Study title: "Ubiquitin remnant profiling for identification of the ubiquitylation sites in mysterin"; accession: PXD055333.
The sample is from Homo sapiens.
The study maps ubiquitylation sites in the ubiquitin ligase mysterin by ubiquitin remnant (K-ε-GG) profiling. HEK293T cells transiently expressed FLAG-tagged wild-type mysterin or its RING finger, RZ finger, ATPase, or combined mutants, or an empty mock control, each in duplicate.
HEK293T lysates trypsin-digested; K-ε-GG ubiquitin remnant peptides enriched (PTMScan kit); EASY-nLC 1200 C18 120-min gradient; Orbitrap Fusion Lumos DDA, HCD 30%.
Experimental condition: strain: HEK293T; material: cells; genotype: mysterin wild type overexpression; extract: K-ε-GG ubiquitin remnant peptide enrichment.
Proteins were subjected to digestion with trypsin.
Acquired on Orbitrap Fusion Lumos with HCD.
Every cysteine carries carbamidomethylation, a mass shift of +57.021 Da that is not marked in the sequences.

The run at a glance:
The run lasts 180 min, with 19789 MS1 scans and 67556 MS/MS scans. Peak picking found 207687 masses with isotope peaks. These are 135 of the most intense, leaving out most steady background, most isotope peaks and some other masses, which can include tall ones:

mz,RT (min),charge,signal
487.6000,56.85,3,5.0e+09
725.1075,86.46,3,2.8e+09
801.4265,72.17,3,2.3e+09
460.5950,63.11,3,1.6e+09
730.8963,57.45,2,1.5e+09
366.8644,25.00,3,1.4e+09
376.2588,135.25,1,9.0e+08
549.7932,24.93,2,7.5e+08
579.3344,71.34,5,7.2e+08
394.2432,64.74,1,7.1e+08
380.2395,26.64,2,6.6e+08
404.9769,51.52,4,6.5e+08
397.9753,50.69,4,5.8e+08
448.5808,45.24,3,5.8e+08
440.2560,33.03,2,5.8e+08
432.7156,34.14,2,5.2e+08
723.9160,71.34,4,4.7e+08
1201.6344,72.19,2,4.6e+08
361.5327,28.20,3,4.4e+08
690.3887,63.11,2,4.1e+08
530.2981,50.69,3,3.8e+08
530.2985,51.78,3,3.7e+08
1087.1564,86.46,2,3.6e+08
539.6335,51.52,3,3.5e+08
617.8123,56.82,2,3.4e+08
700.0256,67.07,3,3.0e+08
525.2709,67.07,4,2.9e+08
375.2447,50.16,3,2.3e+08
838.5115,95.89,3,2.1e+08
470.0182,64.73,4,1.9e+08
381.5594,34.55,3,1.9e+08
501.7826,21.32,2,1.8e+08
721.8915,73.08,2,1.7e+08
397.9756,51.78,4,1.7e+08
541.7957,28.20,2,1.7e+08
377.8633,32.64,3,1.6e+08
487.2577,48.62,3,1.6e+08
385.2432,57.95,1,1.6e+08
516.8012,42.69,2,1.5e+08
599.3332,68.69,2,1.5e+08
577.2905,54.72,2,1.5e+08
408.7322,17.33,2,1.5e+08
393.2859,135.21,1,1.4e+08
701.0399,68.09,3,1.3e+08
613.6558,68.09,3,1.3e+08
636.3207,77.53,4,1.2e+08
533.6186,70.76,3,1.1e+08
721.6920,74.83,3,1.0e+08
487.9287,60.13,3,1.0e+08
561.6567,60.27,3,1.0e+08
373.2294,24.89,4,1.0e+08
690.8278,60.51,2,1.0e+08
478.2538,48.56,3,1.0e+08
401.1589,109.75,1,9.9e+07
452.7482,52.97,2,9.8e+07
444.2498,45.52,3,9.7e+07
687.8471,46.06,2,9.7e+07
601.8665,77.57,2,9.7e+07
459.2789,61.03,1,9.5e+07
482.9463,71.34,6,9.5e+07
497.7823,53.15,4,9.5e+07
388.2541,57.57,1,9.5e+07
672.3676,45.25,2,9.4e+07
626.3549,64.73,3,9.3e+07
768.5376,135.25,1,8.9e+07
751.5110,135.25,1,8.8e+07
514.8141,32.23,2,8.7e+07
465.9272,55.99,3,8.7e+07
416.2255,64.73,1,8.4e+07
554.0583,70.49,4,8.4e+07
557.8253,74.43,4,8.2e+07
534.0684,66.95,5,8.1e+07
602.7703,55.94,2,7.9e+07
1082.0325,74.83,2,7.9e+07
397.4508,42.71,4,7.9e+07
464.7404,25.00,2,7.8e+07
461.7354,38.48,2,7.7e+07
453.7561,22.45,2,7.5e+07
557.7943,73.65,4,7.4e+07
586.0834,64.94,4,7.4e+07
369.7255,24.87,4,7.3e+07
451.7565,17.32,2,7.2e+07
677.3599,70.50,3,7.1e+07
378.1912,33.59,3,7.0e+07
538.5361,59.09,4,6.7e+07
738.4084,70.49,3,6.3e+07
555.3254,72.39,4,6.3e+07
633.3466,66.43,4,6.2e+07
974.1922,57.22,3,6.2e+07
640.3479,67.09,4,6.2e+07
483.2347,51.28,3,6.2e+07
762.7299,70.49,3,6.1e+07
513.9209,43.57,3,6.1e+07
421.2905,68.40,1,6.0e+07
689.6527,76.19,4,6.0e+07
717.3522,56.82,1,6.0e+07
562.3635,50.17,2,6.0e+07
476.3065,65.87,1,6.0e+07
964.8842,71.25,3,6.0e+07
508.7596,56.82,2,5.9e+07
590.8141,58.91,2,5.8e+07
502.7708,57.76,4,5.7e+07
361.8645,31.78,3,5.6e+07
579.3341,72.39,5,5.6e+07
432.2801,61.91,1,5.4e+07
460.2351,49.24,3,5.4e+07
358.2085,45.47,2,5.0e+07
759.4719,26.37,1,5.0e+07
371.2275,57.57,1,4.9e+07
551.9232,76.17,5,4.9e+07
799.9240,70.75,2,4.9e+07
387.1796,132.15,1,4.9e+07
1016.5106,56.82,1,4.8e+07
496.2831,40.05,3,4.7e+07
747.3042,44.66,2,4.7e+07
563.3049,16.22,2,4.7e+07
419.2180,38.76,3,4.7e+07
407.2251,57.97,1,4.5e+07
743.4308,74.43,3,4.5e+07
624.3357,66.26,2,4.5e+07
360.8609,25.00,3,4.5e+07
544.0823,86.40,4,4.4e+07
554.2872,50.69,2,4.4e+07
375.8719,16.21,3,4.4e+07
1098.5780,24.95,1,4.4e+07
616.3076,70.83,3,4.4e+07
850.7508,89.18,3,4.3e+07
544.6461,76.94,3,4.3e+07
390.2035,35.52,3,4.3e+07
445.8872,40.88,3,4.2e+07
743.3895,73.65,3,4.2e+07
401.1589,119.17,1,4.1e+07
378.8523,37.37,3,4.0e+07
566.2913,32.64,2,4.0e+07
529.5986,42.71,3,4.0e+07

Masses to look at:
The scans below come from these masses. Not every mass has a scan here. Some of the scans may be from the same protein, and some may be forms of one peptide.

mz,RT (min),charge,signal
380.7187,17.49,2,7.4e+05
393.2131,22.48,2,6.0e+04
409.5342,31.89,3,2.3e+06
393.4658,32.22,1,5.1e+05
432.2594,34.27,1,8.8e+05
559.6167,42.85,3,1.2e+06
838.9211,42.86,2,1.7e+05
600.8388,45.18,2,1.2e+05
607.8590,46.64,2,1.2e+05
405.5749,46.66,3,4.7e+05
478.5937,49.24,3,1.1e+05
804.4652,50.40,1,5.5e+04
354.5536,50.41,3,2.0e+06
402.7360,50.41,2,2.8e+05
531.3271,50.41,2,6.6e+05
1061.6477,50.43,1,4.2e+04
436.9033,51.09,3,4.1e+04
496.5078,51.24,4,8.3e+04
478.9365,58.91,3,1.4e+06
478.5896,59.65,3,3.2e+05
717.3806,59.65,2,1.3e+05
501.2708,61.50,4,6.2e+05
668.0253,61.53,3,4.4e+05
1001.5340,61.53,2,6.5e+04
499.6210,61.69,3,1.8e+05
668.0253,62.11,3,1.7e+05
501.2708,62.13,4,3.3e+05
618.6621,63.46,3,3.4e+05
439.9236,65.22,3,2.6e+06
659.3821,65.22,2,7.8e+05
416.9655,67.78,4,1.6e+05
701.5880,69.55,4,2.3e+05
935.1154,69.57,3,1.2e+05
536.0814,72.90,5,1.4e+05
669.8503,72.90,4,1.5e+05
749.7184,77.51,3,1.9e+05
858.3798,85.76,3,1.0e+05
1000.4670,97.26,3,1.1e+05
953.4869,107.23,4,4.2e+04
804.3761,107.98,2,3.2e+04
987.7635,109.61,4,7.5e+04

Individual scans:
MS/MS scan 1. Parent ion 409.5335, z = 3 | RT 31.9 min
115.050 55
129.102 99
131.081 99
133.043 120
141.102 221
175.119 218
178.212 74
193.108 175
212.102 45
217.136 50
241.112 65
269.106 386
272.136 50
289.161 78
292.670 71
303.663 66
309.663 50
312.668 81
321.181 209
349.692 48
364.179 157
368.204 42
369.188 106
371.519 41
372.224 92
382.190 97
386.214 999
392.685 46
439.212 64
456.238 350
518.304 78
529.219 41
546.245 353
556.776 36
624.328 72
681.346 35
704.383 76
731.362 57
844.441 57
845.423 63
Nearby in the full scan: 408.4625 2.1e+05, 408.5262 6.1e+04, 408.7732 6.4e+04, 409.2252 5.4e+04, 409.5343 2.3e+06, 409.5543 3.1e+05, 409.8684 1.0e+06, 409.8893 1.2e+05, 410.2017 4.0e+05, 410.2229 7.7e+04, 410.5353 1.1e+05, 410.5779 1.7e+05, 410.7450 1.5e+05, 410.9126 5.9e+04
Suggested sequence: HMLGK[GG]CPNR [high]
From: Zinc finger CCCH-type antiviral protein 1-like (ZC3HAV1L, Q96H79)
Ions assigned: 175.119: y1, 289.161: y2, 386.214: y3, 546.245: y4, 269.106: b2, 382.190: b3, 439.212: b4, 681.346: b5, 272.136: y2-NH3, 368.204: y3-H2O, 369.188: y3-NH3, 529.219: y4-NH3, 364.179: b3-H2O, 241.112: a2, 212.102: int(PN), 133.043: imm C(cam)

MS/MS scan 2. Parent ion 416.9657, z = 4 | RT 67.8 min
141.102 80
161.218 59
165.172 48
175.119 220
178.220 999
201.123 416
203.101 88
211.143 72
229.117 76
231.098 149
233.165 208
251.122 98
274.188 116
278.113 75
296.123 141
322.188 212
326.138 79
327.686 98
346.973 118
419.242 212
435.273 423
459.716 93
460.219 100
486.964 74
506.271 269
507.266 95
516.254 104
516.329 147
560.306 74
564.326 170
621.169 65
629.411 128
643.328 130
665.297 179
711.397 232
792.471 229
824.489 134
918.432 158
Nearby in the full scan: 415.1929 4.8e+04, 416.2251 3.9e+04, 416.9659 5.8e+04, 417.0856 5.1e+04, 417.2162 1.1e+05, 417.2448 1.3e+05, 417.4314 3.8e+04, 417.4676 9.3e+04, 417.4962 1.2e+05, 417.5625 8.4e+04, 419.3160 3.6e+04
Suggested sequence: LFMK[GG]LGSMHSPFR [high]
From: Chitobiosyldiphosphodolichol beta-mannosyltransferase (ALG1, Q9BT22)
Ions assigned: 175.119: y1, 322.188: y2, 419.242: y3, 506.271: y4, 643.328: y5, 918.432: y8, 459.716: y8^2, 516.254: y9^2, 233.165: a2, 460.219: y8^2 13C

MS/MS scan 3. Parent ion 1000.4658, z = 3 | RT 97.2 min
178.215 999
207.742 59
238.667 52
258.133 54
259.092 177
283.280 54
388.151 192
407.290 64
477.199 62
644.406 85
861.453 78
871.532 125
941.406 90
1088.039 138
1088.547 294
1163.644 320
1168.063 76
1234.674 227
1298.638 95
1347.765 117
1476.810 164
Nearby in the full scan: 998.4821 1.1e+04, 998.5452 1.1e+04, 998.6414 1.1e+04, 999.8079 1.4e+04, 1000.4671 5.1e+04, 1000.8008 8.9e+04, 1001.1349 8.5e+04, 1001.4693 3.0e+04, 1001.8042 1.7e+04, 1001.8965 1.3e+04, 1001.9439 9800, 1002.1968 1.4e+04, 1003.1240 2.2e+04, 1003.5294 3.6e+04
Suggested sequence: EEFASTCPDDEEIELAYEQVAK[GG]ALK [fairly high]
From: Chloride intracellular channel protein 1 (CLIC1, O00299)
Ions assigned: 644.406: y5, 871.532: y7, 1163.644: y9, 1234.674: y10, 1347.765: y11, 1476.810: y12, 1088.039: y18^2, 1168.063: y19^2, 259.092: b2, 477.199: b4, 388.151: b3-H2O, 1088.547: y18^2 13C

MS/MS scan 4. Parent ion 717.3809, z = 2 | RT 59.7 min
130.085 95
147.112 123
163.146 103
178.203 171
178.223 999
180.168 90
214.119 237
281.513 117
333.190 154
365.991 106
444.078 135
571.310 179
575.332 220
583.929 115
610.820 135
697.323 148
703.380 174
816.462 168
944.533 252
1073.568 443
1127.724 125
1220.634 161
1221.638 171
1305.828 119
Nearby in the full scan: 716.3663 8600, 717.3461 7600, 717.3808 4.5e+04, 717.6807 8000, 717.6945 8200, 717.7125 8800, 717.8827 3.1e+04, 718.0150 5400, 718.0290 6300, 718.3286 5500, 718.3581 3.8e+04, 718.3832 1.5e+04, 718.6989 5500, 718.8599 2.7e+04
Suggested sequence: AAAFEQLQK[GG]WK [high]
From: Mitochondrial import receptor subunit TOM70 (TOMM70, O94826)
Ions assigned: 147.112: y1, 333.190: y2, 575.332: y3, 703.380: y4, 816.462: y5, 944.533: y6, 1073.568: y7, 1220.634: y8, 610.820: y8^2, 214.119: b3, 130.085: y1-NH3, 1221.638: y8 13C

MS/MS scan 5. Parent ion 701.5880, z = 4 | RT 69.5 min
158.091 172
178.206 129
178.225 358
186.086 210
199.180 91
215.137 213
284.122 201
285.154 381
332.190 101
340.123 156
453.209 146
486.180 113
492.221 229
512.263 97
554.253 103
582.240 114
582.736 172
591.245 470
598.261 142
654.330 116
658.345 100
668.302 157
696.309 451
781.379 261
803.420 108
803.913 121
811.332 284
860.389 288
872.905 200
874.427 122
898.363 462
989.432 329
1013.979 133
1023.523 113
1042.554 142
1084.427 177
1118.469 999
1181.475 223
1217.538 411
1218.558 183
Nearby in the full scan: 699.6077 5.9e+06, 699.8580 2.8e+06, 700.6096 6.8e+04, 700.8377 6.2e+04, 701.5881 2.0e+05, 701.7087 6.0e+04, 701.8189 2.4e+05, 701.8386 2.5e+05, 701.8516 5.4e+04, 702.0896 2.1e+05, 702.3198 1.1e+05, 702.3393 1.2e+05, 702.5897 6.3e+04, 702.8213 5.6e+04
Suggested sequence: DSHITNLK[GG]GLNLTTPGESDGFCANK [high]
From: Coronin-7 (CORO7, P57737)
Ions assigned: 332.190: y3, 492.221: y4, 696.309: y6, 811.332: y7, 898.363: y8, 1084.427: y10, 1181.475: y11, 591.245: y11^2, 340.123: b3, 453.209: b4, 554.253: b5, 668.302: b6, 781.379: b7, 1023.523: b8, 512.263: b8^2, 654.330: b11^2, 582.240: y11-H2O^2, 582.736: y11-NH3^2, 803.420: b14-NH3^2, 158.091: int(AN-CO), 186.086: int(AN), 215.137: int(IT), 284.122: int(PGE), 285.154: int(GLN), 486.180: int(PGESD)

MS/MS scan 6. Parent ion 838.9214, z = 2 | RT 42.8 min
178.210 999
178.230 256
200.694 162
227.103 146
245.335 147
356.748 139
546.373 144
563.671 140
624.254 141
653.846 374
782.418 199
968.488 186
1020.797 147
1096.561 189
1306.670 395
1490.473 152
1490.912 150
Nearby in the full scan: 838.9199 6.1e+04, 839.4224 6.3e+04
Suggested sequence: SGPEPLQEGPGPK[GG]GGR [fairly high]
From: Coronin-7 (CORO7, P57737)
Ions assigned: 782.418: y7, 968.488: y9, 1096.561: y10, 1306.670: y12, 653.846: y12^2

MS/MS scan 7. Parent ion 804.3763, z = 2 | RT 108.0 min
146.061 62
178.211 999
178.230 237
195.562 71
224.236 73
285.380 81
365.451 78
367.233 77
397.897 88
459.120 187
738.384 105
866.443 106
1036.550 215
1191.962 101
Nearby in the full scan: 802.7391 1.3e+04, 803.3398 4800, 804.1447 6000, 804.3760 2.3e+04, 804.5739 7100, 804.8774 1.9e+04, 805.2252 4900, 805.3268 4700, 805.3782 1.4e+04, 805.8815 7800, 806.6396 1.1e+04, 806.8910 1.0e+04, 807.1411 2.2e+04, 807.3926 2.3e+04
Suggested sequence: YFDSNKDAYSK[GG]R [low]
From: Arf-GAP with Rho-GAP domain, ANK repeat and PH domain-containing protein 1 (ARAP1, Q96P48), if the peptide is right
Ions assigned: 738.384: y5

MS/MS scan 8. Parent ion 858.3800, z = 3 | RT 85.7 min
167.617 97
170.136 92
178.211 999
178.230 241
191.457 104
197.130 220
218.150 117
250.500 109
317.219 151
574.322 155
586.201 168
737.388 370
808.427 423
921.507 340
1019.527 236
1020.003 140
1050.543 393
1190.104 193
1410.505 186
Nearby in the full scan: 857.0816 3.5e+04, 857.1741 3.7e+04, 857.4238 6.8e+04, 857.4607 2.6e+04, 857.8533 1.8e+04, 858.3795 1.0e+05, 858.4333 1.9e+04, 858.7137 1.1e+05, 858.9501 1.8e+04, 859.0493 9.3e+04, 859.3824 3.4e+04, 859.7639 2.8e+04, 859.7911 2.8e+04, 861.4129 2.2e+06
Relative to scan 3, the neutral mass is about 426.26 Da lighter. Moved by the same mass: that scan's y5 to 218.150 (y2 here), y9 to 737.388 (y6 here), y10 to 808.427 (y7 here), y11 to 921.507 (y8 here), y12 to 1050.543 (y9 here).
Suggested sequence: EEFASTCPDDEEIELAYEQVAK [fairly high]
From: Chloride intracellular channel protein 1 (CLIC1, O00299)
Ions assigned: 218.150: y2, 317.219: y3, 574.322: y5, 737.388: y6, 808.427: y7, 921.507: y8, 1050.543: y9, 1410.505: b12, 586.201: int(PDDEE)

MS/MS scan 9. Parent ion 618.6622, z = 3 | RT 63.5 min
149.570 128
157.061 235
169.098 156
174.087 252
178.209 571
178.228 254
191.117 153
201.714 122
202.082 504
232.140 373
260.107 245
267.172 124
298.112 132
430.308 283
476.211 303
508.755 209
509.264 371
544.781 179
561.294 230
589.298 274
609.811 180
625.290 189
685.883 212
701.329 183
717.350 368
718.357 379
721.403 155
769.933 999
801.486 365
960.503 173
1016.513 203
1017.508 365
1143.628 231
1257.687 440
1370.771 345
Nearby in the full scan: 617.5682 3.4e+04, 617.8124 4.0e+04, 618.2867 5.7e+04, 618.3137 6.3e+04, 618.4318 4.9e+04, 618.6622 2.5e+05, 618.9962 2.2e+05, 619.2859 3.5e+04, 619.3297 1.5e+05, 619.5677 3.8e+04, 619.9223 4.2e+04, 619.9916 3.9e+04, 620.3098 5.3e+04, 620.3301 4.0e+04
Suggested sequence: NSNPALNDNLEK[GG]GLLK [fairly high]; else NSNPALNDNLEKGLLK[GG] [very low]
Localization is not certain.
From: Chloride intracellular channel protein 1 (CLIC1, O00299)
Ions assigned (best match): 430.308: y4, 801.486: y6, 1143.628: y9, 1257.687: y10, 1370.771: y11, 685.883: y11^2, 721.403: y12^2, 769.933: y13^2, 202.082: b2, 298.112: b3-H2O, 174.087: a2

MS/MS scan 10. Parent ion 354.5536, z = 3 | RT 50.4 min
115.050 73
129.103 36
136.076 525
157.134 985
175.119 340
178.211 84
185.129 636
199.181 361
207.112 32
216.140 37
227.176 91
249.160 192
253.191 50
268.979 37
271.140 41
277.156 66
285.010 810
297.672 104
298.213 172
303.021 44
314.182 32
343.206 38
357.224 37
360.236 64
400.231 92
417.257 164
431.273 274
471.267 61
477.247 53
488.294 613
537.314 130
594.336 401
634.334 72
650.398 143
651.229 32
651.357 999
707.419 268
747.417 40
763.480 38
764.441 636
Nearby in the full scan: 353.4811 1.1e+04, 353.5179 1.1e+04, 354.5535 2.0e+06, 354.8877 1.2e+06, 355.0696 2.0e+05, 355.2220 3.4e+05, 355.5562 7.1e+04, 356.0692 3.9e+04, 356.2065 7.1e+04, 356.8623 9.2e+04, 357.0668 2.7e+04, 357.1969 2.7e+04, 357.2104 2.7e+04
Suggested sequence: LAILYAK[GG]R [high]
From: Hsc70-interacting protein (ST13, P50502) (or a close relative)
Ions assigned: 175.119: y1, 417.257: y2, 488.294: y3, 651.357: y4, 764.441: y5, 185.129: b2, 298.213: b3, 400.231: y2-NH3, 471.267: y3-NH3, 634.334: y4-NH3, 747.417: y5-NH3, 157.134: a2, 199.181: int(IL-CO), 227.176: int(IL), 249.160: int(LY-CO), 277.156: int(LY), 314.182: int(AK[GG]), 477.247: int(YAK[GG]), 136.076: imm Y

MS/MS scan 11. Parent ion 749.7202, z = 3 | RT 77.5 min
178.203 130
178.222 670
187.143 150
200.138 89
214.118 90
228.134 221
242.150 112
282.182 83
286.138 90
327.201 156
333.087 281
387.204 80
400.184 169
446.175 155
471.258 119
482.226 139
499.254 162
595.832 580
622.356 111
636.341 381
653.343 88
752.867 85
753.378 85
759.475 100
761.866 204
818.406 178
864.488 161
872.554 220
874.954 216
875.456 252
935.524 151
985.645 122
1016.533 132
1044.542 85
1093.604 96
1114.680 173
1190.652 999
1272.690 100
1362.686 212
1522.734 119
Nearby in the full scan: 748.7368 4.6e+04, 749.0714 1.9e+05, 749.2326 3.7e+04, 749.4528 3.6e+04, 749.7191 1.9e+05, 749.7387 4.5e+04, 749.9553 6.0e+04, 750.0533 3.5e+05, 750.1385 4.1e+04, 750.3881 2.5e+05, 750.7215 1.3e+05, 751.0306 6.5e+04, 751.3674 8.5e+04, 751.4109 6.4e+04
Suggested sequence: GDINVLLCGDPGTAK[GG]SQFLK [fairly high]
From: DNA replication licensing factor MCM2 (MCM2, P49736)
Ions assigned: 622.356: y5, 864.488: y6, 935.524: y7, 1093.604: y9, 1190.652: y10, 595.832: y10^2, 653.343: y11^2, 1362.686: y12, 1522.734: y13, 761.866: y13^2, 818.406: y14^2, 874.954: y15^2, 286.138: b3, 400.184: b4, 499.254: b5, 752.867: y13-H2O^2, 482.226: b5-NH3, 471.258: a5, 200.138: int(IN-CO), 214.118: int(NV), 228.134: int(IN), 327.201: int(INV), 333.087: int(CGD), 387.204: int(LLC), 875.456: y15^2 13C

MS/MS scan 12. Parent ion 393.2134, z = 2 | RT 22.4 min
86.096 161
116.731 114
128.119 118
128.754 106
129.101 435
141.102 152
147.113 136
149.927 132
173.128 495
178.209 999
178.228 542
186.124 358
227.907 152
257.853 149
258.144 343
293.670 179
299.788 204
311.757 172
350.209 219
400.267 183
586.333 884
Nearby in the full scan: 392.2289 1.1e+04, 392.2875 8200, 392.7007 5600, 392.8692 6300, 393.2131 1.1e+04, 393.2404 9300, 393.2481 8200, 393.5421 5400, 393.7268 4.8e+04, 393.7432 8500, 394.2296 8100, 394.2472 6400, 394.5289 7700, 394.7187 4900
Suggested sequence: no confident match

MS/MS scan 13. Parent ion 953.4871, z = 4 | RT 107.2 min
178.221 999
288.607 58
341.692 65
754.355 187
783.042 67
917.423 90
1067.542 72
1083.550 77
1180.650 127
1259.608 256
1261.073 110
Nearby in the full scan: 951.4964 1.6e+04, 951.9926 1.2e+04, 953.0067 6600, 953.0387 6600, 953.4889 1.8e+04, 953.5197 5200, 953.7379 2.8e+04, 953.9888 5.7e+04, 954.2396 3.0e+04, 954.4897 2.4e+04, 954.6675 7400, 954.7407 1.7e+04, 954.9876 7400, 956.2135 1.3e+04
Suggested sequence: ILLLQNDPCLLPEVCLLYNK[GG]GEALYGYCNLK [low]
From: Zinc finger CCCH-type antiviral protein 1-like (ZC3HAV1L, Q96H79), if the peptide is right
Ions assigned: 754.355: y6, 917.423: y7, 1259.608: y20^2, 1067.542: b9, 1180.650: b10

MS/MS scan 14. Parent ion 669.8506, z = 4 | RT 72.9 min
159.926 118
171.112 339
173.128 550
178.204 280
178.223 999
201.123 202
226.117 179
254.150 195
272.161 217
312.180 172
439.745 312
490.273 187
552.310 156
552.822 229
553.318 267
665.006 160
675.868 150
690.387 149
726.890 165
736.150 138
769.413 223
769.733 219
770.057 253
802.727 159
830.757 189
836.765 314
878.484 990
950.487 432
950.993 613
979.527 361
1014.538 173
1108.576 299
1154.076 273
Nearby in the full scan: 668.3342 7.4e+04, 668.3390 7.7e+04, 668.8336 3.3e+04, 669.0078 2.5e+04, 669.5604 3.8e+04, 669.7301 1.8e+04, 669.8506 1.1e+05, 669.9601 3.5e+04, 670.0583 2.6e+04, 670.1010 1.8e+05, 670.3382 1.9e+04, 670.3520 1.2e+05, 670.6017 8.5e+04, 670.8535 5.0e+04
Suggested sequence: AVTVYDKPASFFK[GG]ETPLDLQHR [fairly high]
From: Chitobiosyldiphosphodolichol beta-mannosyltransferase (ALG1, Q9BT22)
Ions assigned: 312.180: y2, 553.318: y4, 878.484: y7, 439.745: y7^2, 979.527: y8, 490.273: y8^2, 1108.576: y9, 675.868: y10^2, 950.487: y15^2, 1014.538: y16^2, 171.112: b2, 272.161: b3, 254.150: b3-H2O, 173.128: int(VT-CO), 201.123: int(VT), 950.993: y15^2 13C

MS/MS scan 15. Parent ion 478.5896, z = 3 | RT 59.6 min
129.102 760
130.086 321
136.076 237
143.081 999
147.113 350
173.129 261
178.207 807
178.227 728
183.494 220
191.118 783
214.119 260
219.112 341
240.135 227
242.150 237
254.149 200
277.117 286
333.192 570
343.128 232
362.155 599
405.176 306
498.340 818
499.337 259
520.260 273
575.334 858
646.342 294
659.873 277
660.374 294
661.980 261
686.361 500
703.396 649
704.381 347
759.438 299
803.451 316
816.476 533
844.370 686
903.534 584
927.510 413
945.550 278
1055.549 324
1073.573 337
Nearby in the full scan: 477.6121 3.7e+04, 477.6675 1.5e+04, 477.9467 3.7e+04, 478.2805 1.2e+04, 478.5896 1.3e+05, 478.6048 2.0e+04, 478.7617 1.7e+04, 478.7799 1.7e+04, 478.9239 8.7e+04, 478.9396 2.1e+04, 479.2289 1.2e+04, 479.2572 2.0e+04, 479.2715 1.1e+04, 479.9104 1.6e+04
The same neutral mass as scan 4, at another charge and at about the same time. Recurring here: scan 4's b3, y1, y2, y3, y4, y5 and y7.
Suggested sequence: AAAFEQLQK[GG]WK [high]
From: Mitochondrial import receptor subunit TOM70 (TOMM70, O94826)
Ions assigned: 147.113: y1, 333.192: y2, 575.334: y3, 703.396: y4, 816.476: y5, 1073.573: y7, 646.342: y9^2, 143.081: b2, 214.119: b3, 129.102: y1-H2O, 130.086: y1-NH3, 686.361: y4-NH3, 927.510: y6-NH3, 1055.549: y7-H2O, 405.176: int(FEQ)

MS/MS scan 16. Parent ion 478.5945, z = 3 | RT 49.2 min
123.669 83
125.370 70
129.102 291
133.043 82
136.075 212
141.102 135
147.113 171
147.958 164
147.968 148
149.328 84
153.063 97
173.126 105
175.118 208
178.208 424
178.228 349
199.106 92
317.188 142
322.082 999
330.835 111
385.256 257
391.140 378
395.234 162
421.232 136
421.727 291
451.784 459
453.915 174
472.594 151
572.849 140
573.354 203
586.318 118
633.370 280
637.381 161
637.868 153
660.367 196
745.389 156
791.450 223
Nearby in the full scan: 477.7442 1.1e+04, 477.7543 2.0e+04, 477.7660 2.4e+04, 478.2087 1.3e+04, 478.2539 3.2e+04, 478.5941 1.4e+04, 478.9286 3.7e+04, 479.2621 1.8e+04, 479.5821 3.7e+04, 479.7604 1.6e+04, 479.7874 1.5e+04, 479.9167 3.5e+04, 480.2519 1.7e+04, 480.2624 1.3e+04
Suggested sequence: CEK[GG]LRPTLFR [high]
From: ADP-ribosylation factor-binding protein GGA2 (GGA2, Q9UJY4)
Ions assigned: 175.118: y1, 633.370: y5, 317.188: y5^2, 395.234: y6^2, 451.784: y7^2, 572.849: y8^2, 133.043: a1, 472.594: precursor-H2O^3

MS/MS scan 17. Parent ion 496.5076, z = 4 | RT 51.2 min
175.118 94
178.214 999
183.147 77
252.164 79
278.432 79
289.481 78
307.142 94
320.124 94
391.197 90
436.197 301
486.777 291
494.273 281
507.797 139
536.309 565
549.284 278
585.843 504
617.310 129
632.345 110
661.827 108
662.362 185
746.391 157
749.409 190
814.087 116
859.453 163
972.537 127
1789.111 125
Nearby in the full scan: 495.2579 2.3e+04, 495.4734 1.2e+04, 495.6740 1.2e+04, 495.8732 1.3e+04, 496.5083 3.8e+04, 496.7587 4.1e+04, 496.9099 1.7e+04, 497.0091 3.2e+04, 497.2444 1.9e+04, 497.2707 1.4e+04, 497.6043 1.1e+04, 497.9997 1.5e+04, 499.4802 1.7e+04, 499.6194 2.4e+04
Suggested sequence: AATHIPAAGDSK[GG]SIITCR [fairly high]
From: Band 4.1-like protein 5 (EPB41L5, Q9HCM4)
Ions assigned: 175.118: y1, 436.197: y3, 549.284: y4, 749.409: y6, 494.273: b5, 662.362: b7

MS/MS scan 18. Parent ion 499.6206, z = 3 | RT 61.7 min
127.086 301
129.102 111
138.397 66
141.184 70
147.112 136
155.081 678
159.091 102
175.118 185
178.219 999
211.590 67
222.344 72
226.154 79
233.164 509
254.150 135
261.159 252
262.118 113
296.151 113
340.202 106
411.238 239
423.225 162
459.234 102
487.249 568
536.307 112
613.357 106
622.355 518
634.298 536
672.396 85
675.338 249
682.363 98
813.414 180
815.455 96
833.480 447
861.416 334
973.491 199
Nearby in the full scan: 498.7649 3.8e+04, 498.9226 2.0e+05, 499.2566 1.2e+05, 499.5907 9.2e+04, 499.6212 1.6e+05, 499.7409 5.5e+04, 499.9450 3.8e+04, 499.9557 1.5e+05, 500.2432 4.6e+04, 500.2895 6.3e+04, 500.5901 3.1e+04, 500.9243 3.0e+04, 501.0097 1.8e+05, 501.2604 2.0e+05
Suggested sequence: GPVPAK[GG]PTVLFEK [high]
From: Microtubule-associated protein 1S (MAP1S, Q66K74)
Ions assigned: 147.112: y1, 423.225: y3, 536.307: y4, 833.480: y7, 622.355: y10^2, 155.081: b2, 254.150: b3, 129.102: y1-H2O, 815.455: y7-H2O, 613.357: y10-H2O^2, 127.086: a2, 226.154: a3, 411.238: int(PAK[GG])

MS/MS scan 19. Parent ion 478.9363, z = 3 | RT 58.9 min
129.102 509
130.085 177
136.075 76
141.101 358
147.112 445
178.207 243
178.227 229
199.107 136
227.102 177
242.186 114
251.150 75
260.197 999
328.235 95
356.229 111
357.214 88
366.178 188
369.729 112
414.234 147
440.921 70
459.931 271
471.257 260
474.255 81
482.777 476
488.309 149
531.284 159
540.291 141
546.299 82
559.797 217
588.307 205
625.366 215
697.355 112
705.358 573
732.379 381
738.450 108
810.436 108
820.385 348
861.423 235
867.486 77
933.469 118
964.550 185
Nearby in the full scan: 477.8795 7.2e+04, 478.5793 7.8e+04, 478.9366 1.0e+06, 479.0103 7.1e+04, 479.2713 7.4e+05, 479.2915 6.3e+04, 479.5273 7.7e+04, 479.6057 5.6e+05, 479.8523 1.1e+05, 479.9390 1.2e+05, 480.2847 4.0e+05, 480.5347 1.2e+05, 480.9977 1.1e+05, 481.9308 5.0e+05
Suggested sequence: K[GG]LDPELHLDIK [high]
From: Interleukin enhancer-binding factor 2 (ILF2, Q12905)
Ions assigned: 147.112: y1, 260.197: y2, 488.309: y4, 625.366: y5, 738.450: y6, 369.729: y6^2, 867.486: y7, 964.550: y8, 482.777: y8^2, 540.291: y9^2, 356.229: b2, 471.257: b3, 697.355: b5, 810.436: b6, 474.255: b7^2, 588.307: b9^2, 129.102: y1-H2O, 130.085: y1-NH3, 242.186: y2-H2O, 357.214: y3-H2O, 531.284: y9-H2O^2, 328.235: a2, 199.107: int(PE-CO), 227.102: int(PE), 251.150: int(LH), 366.178: int(HLD), 705.358: int(PELHLD)

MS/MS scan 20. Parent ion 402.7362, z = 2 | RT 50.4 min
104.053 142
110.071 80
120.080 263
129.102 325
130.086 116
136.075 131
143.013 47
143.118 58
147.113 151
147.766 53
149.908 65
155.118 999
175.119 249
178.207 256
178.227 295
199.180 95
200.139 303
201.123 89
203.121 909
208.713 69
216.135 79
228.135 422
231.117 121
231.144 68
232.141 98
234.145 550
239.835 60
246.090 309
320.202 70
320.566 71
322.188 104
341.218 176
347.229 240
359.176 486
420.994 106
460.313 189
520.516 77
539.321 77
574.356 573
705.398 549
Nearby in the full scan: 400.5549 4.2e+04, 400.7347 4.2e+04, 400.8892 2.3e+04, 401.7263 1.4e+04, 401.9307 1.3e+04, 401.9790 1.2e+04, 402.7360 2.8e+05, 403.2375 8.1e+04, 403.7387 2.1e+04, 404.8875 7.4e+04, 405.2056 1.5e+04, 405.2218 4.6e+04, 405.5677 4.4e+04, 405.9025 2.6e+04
Suggested sequence: VMNLISK [high]
From: Hsc70-interacting protein (ST13, P50502) (or a close relative)
Ions assigned: 147.113: y1, 234.145: y2, 347.229: y3, 460.313: y4, 574.356: y5, 705.398: y6, 231.117: b2, 129.102: y1-H2O, 130.086: y1-NH3, 216.135: y2-H2O, 203.121: a2, 341.218: int(NLI), 359.176: int(MNL), 104.053: imm M

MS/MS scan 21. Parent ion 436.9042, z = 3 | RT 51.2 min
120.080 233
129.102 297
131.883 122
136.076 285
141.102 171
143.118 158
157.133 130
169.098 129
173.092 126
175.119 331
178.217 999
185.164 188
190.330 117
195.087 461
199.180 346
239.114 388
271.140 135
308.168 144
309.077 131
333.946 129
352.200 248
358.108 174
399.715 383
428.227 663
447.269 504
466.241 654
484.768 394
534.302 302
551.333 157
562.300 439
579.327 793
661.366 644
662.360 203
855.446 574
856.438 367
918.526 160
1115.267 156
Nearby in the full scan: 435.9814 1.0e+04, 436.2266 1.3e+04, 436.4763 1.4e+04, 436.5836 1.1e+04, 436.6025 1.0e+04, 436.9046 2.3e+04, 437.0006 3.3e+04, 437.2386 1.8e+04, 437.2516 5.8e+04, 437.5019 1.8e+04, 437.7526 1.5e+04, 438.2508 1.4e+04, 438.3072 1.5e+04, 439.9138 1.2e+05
Suggested sequence: no confident match

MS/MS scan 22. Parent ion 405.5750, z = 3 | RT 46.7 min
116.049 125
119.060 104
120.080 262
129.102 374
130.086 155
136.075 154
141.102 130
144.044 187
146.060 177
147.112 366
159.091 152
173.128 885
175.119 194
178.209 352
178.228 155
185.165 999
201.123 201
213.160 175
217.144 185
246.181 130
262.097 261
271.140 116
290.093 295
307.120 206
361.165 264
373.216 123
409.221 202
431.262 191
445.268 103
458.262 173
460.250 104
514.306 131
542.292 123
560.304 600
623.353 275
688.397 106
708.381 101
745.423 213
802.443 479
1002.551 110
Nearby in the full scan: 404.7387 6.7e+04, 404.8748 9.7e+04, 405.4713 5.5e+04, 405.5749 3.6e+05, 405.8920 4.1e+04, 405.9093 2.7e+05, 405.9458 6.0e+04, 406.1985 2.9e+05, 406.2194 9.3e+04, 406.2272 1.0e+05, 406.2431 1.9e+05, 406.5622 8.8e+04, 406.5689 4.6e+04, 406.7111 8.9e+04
Suggested sequence: VISLK[GG]EANVK [high]
From: Mitochondrial import receptor subunit TOM70 (TOMM70, O94826)
Ions assigned: 147.112: y1, 246.181: y2, 431.262: y4, 560.304: y5, 802.443: y6, 458.262: y7^2, 1002.551: y8, 213.160: b2, 129.102: y1-H2O, 130.086: y1-NH3, 542.292: y5-H2O, 185.165: a2

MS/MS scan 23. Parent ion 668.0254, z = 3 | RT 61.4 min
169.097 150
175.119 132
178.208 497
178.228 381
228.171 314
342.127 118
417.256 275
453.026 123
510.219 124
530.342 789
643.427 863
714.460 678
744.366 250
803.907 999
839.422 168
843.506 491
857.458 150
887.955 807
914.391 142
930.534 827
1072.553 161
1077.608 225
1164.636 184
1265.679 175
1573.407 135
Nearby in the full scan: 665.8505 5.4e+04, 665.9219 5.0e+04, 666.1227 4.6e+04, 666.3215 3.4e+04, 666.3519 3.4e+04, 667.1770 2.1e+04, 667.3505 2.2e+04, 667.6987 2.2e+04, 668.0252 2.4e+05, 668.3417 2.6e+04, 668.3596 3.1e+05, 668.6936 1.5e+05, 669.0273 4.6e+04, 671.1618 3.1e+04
Suggested sequence: VKPAPDETSFSEALLK[GG]R [high]
From: Interleukin enhancer-binding factor 2 (ILF2, Q12905)
Ions assigned: 175.119: y1, 417.256: y2, 530.342: y3, 643.427: y4, 714.460: y5, 843.506: y6, 930.534: y7, 1077.608: y8, 1164.636: y9, 1265.679: y10, 803.907: y13^2, 839.422: y14^2, 887.955: y15^2, 228.171: b2, 169.097: int(PA), 342.127: int(PDE), 510.219: int(PAPDE)

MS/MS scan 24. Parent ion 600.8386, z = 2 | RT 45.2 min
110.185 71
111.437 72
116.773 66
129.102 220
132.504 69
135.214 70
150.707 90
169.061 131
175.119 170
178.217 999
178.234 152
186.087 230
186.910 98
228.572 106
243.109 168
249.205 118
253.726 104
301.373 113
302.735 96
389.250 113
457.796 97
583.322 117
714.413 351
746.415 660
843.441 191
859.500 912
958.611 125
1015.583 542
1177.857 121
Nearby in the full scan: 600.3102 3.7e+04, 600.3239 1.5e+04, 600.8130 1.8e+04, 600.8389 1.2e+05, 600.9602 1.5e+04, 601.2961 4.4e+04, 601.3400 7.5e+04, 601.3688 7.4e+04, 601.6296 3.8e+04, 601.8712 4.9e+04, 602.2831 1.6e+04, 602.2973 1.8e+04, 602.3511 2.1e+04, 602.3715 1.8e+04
Suggested sequence: GQGVLSEK[GG]LR [high]
From: Isoform 2 of Receptor expression-enhancing protein 2 (REEP2, Q9BRK0-2)
Ions assigned: 175.119: y1, 746.415: y5, 859.500: y6, 1015.583: y8, 186.087: b2, 243.109: b3, 169.061: b2-NH3

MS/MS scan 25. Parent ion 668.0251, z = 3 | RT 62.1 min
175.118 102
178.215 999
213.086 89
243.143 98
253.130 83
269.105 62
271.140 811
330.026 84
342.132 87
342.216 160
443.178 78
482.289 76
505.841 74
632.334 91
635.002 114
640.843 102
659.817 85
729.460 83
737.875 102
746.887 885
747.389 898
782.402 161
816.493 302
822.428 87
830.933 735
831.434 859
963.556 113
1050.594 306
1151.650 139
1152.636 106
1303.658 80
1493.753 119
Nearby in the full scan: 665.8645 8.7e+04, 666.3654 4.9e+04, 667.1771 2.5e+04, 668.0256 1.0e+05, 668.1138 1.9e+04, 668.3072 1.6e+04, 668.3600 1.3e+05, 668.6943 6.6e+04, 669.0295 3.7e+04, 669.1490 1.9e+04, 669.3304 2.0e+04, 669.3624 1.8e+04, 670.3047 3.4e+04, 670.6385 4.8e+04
Suggested sequence: VK[GG]PAPDETSFSEALLKR [high]
From: Interleukin enhancer-binding factor 2 (ILF2, Q12905)
Ions assigned: 175.118: y1, 729.460: y6, 816.493: y7, 963.556: y8, 482.289: y8^2, 1050.594: y9, 1151.650: y10, 640.843: y11^2, 746.887: y13^2, 782.402: y14^2, 830.933: y15^2, 635.002: y16^3, 342.216: b2, 632.334: y11-NH3^2, 737.875: y13-H2O^2, 822.428: y15-NH3^2, 213.086: int(PD), 342.132: int(PDE), 443.178: int(PDET), 747.389: y13^2 13C, 831.434: y15^2 13C

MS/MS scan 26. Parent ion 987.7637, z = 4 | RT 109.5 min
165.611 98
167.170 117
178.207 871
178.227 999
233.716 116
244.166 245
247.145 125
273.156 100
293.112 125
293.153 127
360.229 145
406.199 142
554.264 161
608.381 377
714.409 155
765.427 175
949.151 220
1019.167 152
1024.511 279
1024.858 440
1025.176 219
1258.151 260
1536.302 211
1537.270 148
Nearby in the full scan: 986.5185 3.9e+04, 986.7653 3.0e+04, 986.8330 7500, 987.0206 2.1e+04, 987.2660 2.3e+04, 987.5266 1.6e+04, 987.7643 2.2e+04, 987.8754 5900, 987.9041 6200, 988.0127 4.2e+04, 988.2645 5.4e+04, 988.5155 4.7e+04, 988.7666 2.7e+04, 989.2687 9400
Suggested sequence: VFLYELLPESPFFLECNSFTSPDPHK[GG]GLVLLPK [low]
From: Coronin-7 (CORO7, P57737), if the peptide is right
Ions assigned: 244.166: y2, 608.381: y10^2, 247.145: b2, 360.229: b3, 765.427: b6, 406.199: int(LYE)

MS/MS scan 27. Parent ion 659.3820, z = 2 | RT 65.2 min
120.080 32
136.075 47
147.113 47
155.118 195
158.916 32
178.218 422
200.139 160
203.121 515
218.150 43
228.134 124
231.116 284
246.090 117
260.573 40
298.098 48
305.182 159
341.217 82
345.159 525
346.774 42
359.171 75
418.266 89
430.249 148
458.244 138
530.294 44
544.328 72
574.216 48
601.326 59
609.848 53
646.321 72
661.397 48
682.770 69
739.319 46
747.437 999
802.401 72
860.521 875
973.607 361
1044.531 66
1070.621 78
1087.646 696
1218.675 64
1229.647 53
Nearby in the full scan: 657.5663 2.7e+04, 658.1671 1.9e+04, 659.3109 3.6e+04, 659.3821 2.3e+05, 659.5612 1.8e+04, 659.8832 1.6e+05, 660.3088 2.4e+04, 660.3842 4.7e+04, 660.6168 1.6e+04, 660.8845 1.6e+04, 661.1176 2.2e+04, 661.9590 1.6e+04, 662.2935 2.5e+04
Against scan 20, this peptide measures about 513.29 Da heavier. Shared peaks include scan 20's b2 and y1. Moved by the same mass: scan 20's y2 to 747.437 (y6 here), y3 to 860.521 (y7 here), y4 to 973.607 (y8 here), y5 to 1087.646 (y9 here).
Suggested sequence: VMNLISK[GG]LSAK [high]
From: Hsc70-interacting protein (ST13, P50502) (or a close relative)
Ions assigned: 147.113: y1, 218.150: y2, 305.182: y3, 418.266: y4, 747.437: y6, 860.521: y7, 973.607: y8, 1087.646: y9, 544.328: y9^2, 609.848: y10^2, 231.116: b2, 345.159: b3, 458.244: b4, 200.139: y2-H2O, 1070.621: y9-NH3, 203.121: a2, 430.249: a4, 228.134: int(NL), 246.090: int(MN), 341.217: int(NLI), 530.294: int(SK[GG]LS)

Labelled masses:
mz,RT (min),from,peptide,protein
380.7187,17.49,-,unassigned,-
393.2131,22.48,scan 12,unassigned,-
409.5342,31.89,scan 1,HMLGK[GG]CPNR,ZC3HAV1L
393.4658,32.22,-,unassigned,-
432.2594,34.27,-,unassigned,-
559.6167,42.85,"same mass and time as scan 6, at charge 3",SGPEPLQEGPGPK[GG]GGR,CORO7
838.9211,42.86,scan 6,SGPEPLQEGPGPK[GG]GGR,CORO7
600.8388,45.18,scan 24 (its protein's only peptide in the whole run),GQGVLSEK[GG]LR,REEP2 (rests on one peptide)
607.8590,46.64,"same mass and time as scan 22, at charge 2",VISLK[GG]EANVK,TOMM70
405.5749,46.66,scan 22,VISLK[GG]EANVK,TOMM70
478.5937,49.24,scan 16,CEK[GG]LRPTLFR,GGA2
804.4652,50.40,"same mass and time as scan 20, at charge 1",VMNLISK,ST13 (or a close relative)
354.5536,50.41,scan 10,LAILYAK[GG]R,ST13 (or a close relative)
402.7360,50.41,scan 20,VMNLISK,ST13 (or a close relative)
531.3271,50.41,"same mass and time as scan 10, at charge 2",LAILYAK[GG]R,ST13 (or a close relative)
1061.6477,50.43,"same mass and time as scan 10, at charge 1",LAILYAK[GG]R,ST13 (or a close relative)
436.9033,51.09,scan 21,unassigned,-
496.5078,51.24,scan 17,AATHIPAAGDSK[GG]SIITCR,EPB41L5
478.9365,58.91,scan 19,K[GG]LDPELHLDIK,ILF2
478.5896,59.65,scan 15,AAAFEQLQK[GG]WK,TOMM70
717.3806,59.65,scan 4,AAAFEQLQK[GG]WK,TOMM70
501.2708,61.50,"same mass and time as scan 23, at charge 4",VKPAPDETSFSEALLK[GG]R,ILF2
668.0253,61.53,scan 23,VKPAPDETSFSEALLK[GG]R,ILF2
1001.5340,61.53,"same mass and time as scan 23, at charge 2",VKPAPDETSFSEALLK[GG]R,ILF2
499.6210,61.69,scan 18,GPVPAK[GG]PTVLFEK,MAP1S
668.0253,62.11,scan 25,VK[GG]PAPDETSFSEALLKR,ILF2
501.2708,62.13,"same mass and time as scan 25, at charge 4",VK[GG]PAPDETSFSEALLKR,ILF2
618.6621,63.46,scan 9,NSNPALNDNLEK[GG]GLLK (site uncertain),CLIC1
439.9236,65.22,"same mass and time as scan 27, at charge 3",VMNLISK[GG]LSAK,ST13 (or a close relative)
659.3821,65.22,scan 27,VMNLISK[GG]LSAK,ST13 (or a close relative)
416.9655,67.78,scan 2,LFMK[GG]LGSMHSPFR,ALG1
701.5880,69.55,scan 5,DSHITNLK[GG]GLNLTTPGESDGFCANK,CORO7
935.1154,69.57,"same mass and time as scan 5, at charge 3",DSHITNLK[GG]GLNLTTPGESDGFCANK,CORO7
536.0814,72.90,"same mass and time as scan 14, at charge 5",AVTVYDKPASFFK[GG]ETPLDLQHR,ALG1
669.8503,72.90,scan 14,AVTVYDKPASFFK[GG]ETPLDLQHR,ALG1
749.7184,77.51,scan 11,GDINVLLCGDPGTAK[GG]SQFLK,MCM2
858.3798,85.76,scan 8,EEFASTCPDDEEIELAYEQVAK,CLIC1
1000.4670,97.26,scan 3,EEFASTCPDDEEIELAYEQVAK[GG]ALK,CLIC1
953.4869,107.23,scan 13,ILLLQNDPCLLPEVCLLYNK[GG]GEALYGYCNLK (uncertain),"ZC3HAV1L, if the peptide is right"
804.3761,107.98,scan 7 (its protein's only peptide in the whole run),YFDSNKDAYSK[GG]R (uncertain),"ARAP1, if the peptide is right (rests on one peptide)"
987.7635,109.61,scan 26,VFLYELLPESPFFLECNSFTSPDPHK[GG]GLVLLPK (uncertain),"CORO7, if the peptide is right"

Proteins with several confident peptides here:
- Scans 2 and 14: 2 peptides of Chitobiosyldiphosphodolichol beta-mannosyltransferase (ALG1, Q9BT22). These scans cover residues 211-245 of its 464 residues.
- Scans 3, 8 and 9: 3 peptides of Chloride intracellular channel protein 1 (CLIC1, O00299). These scans cover residues 120-135 and 217-241 of its 241 residues.
- Scans 4, 15 and 22: 2 peptides of Mitochondrial import receptor subunit TOM70 (TOMM70, O94826). These scans cover residues 160-170 and 355-364 of its 608 residues.
- Scans 5 and 6: 2 peptides of Coronin-7 (CORO7, P57737). These scans cover residues 484-508 and 668-683 of its 925 residues. Scan 26 may belong here too.
- Scans 10, 20 and 27: 3 peptides of Hsc70-interacting protein (ST13, P50502). These scans cover residues 147-154 and 354-364 of its 369 residues. Each could also come from a close relative.
- Scans 19, 23 and 25: 2 peptides of Interleukin enhancer-binding factor 2 (ILF2, Q12905). These scans cover residues 44-60 and 186-196 of its 390 residues.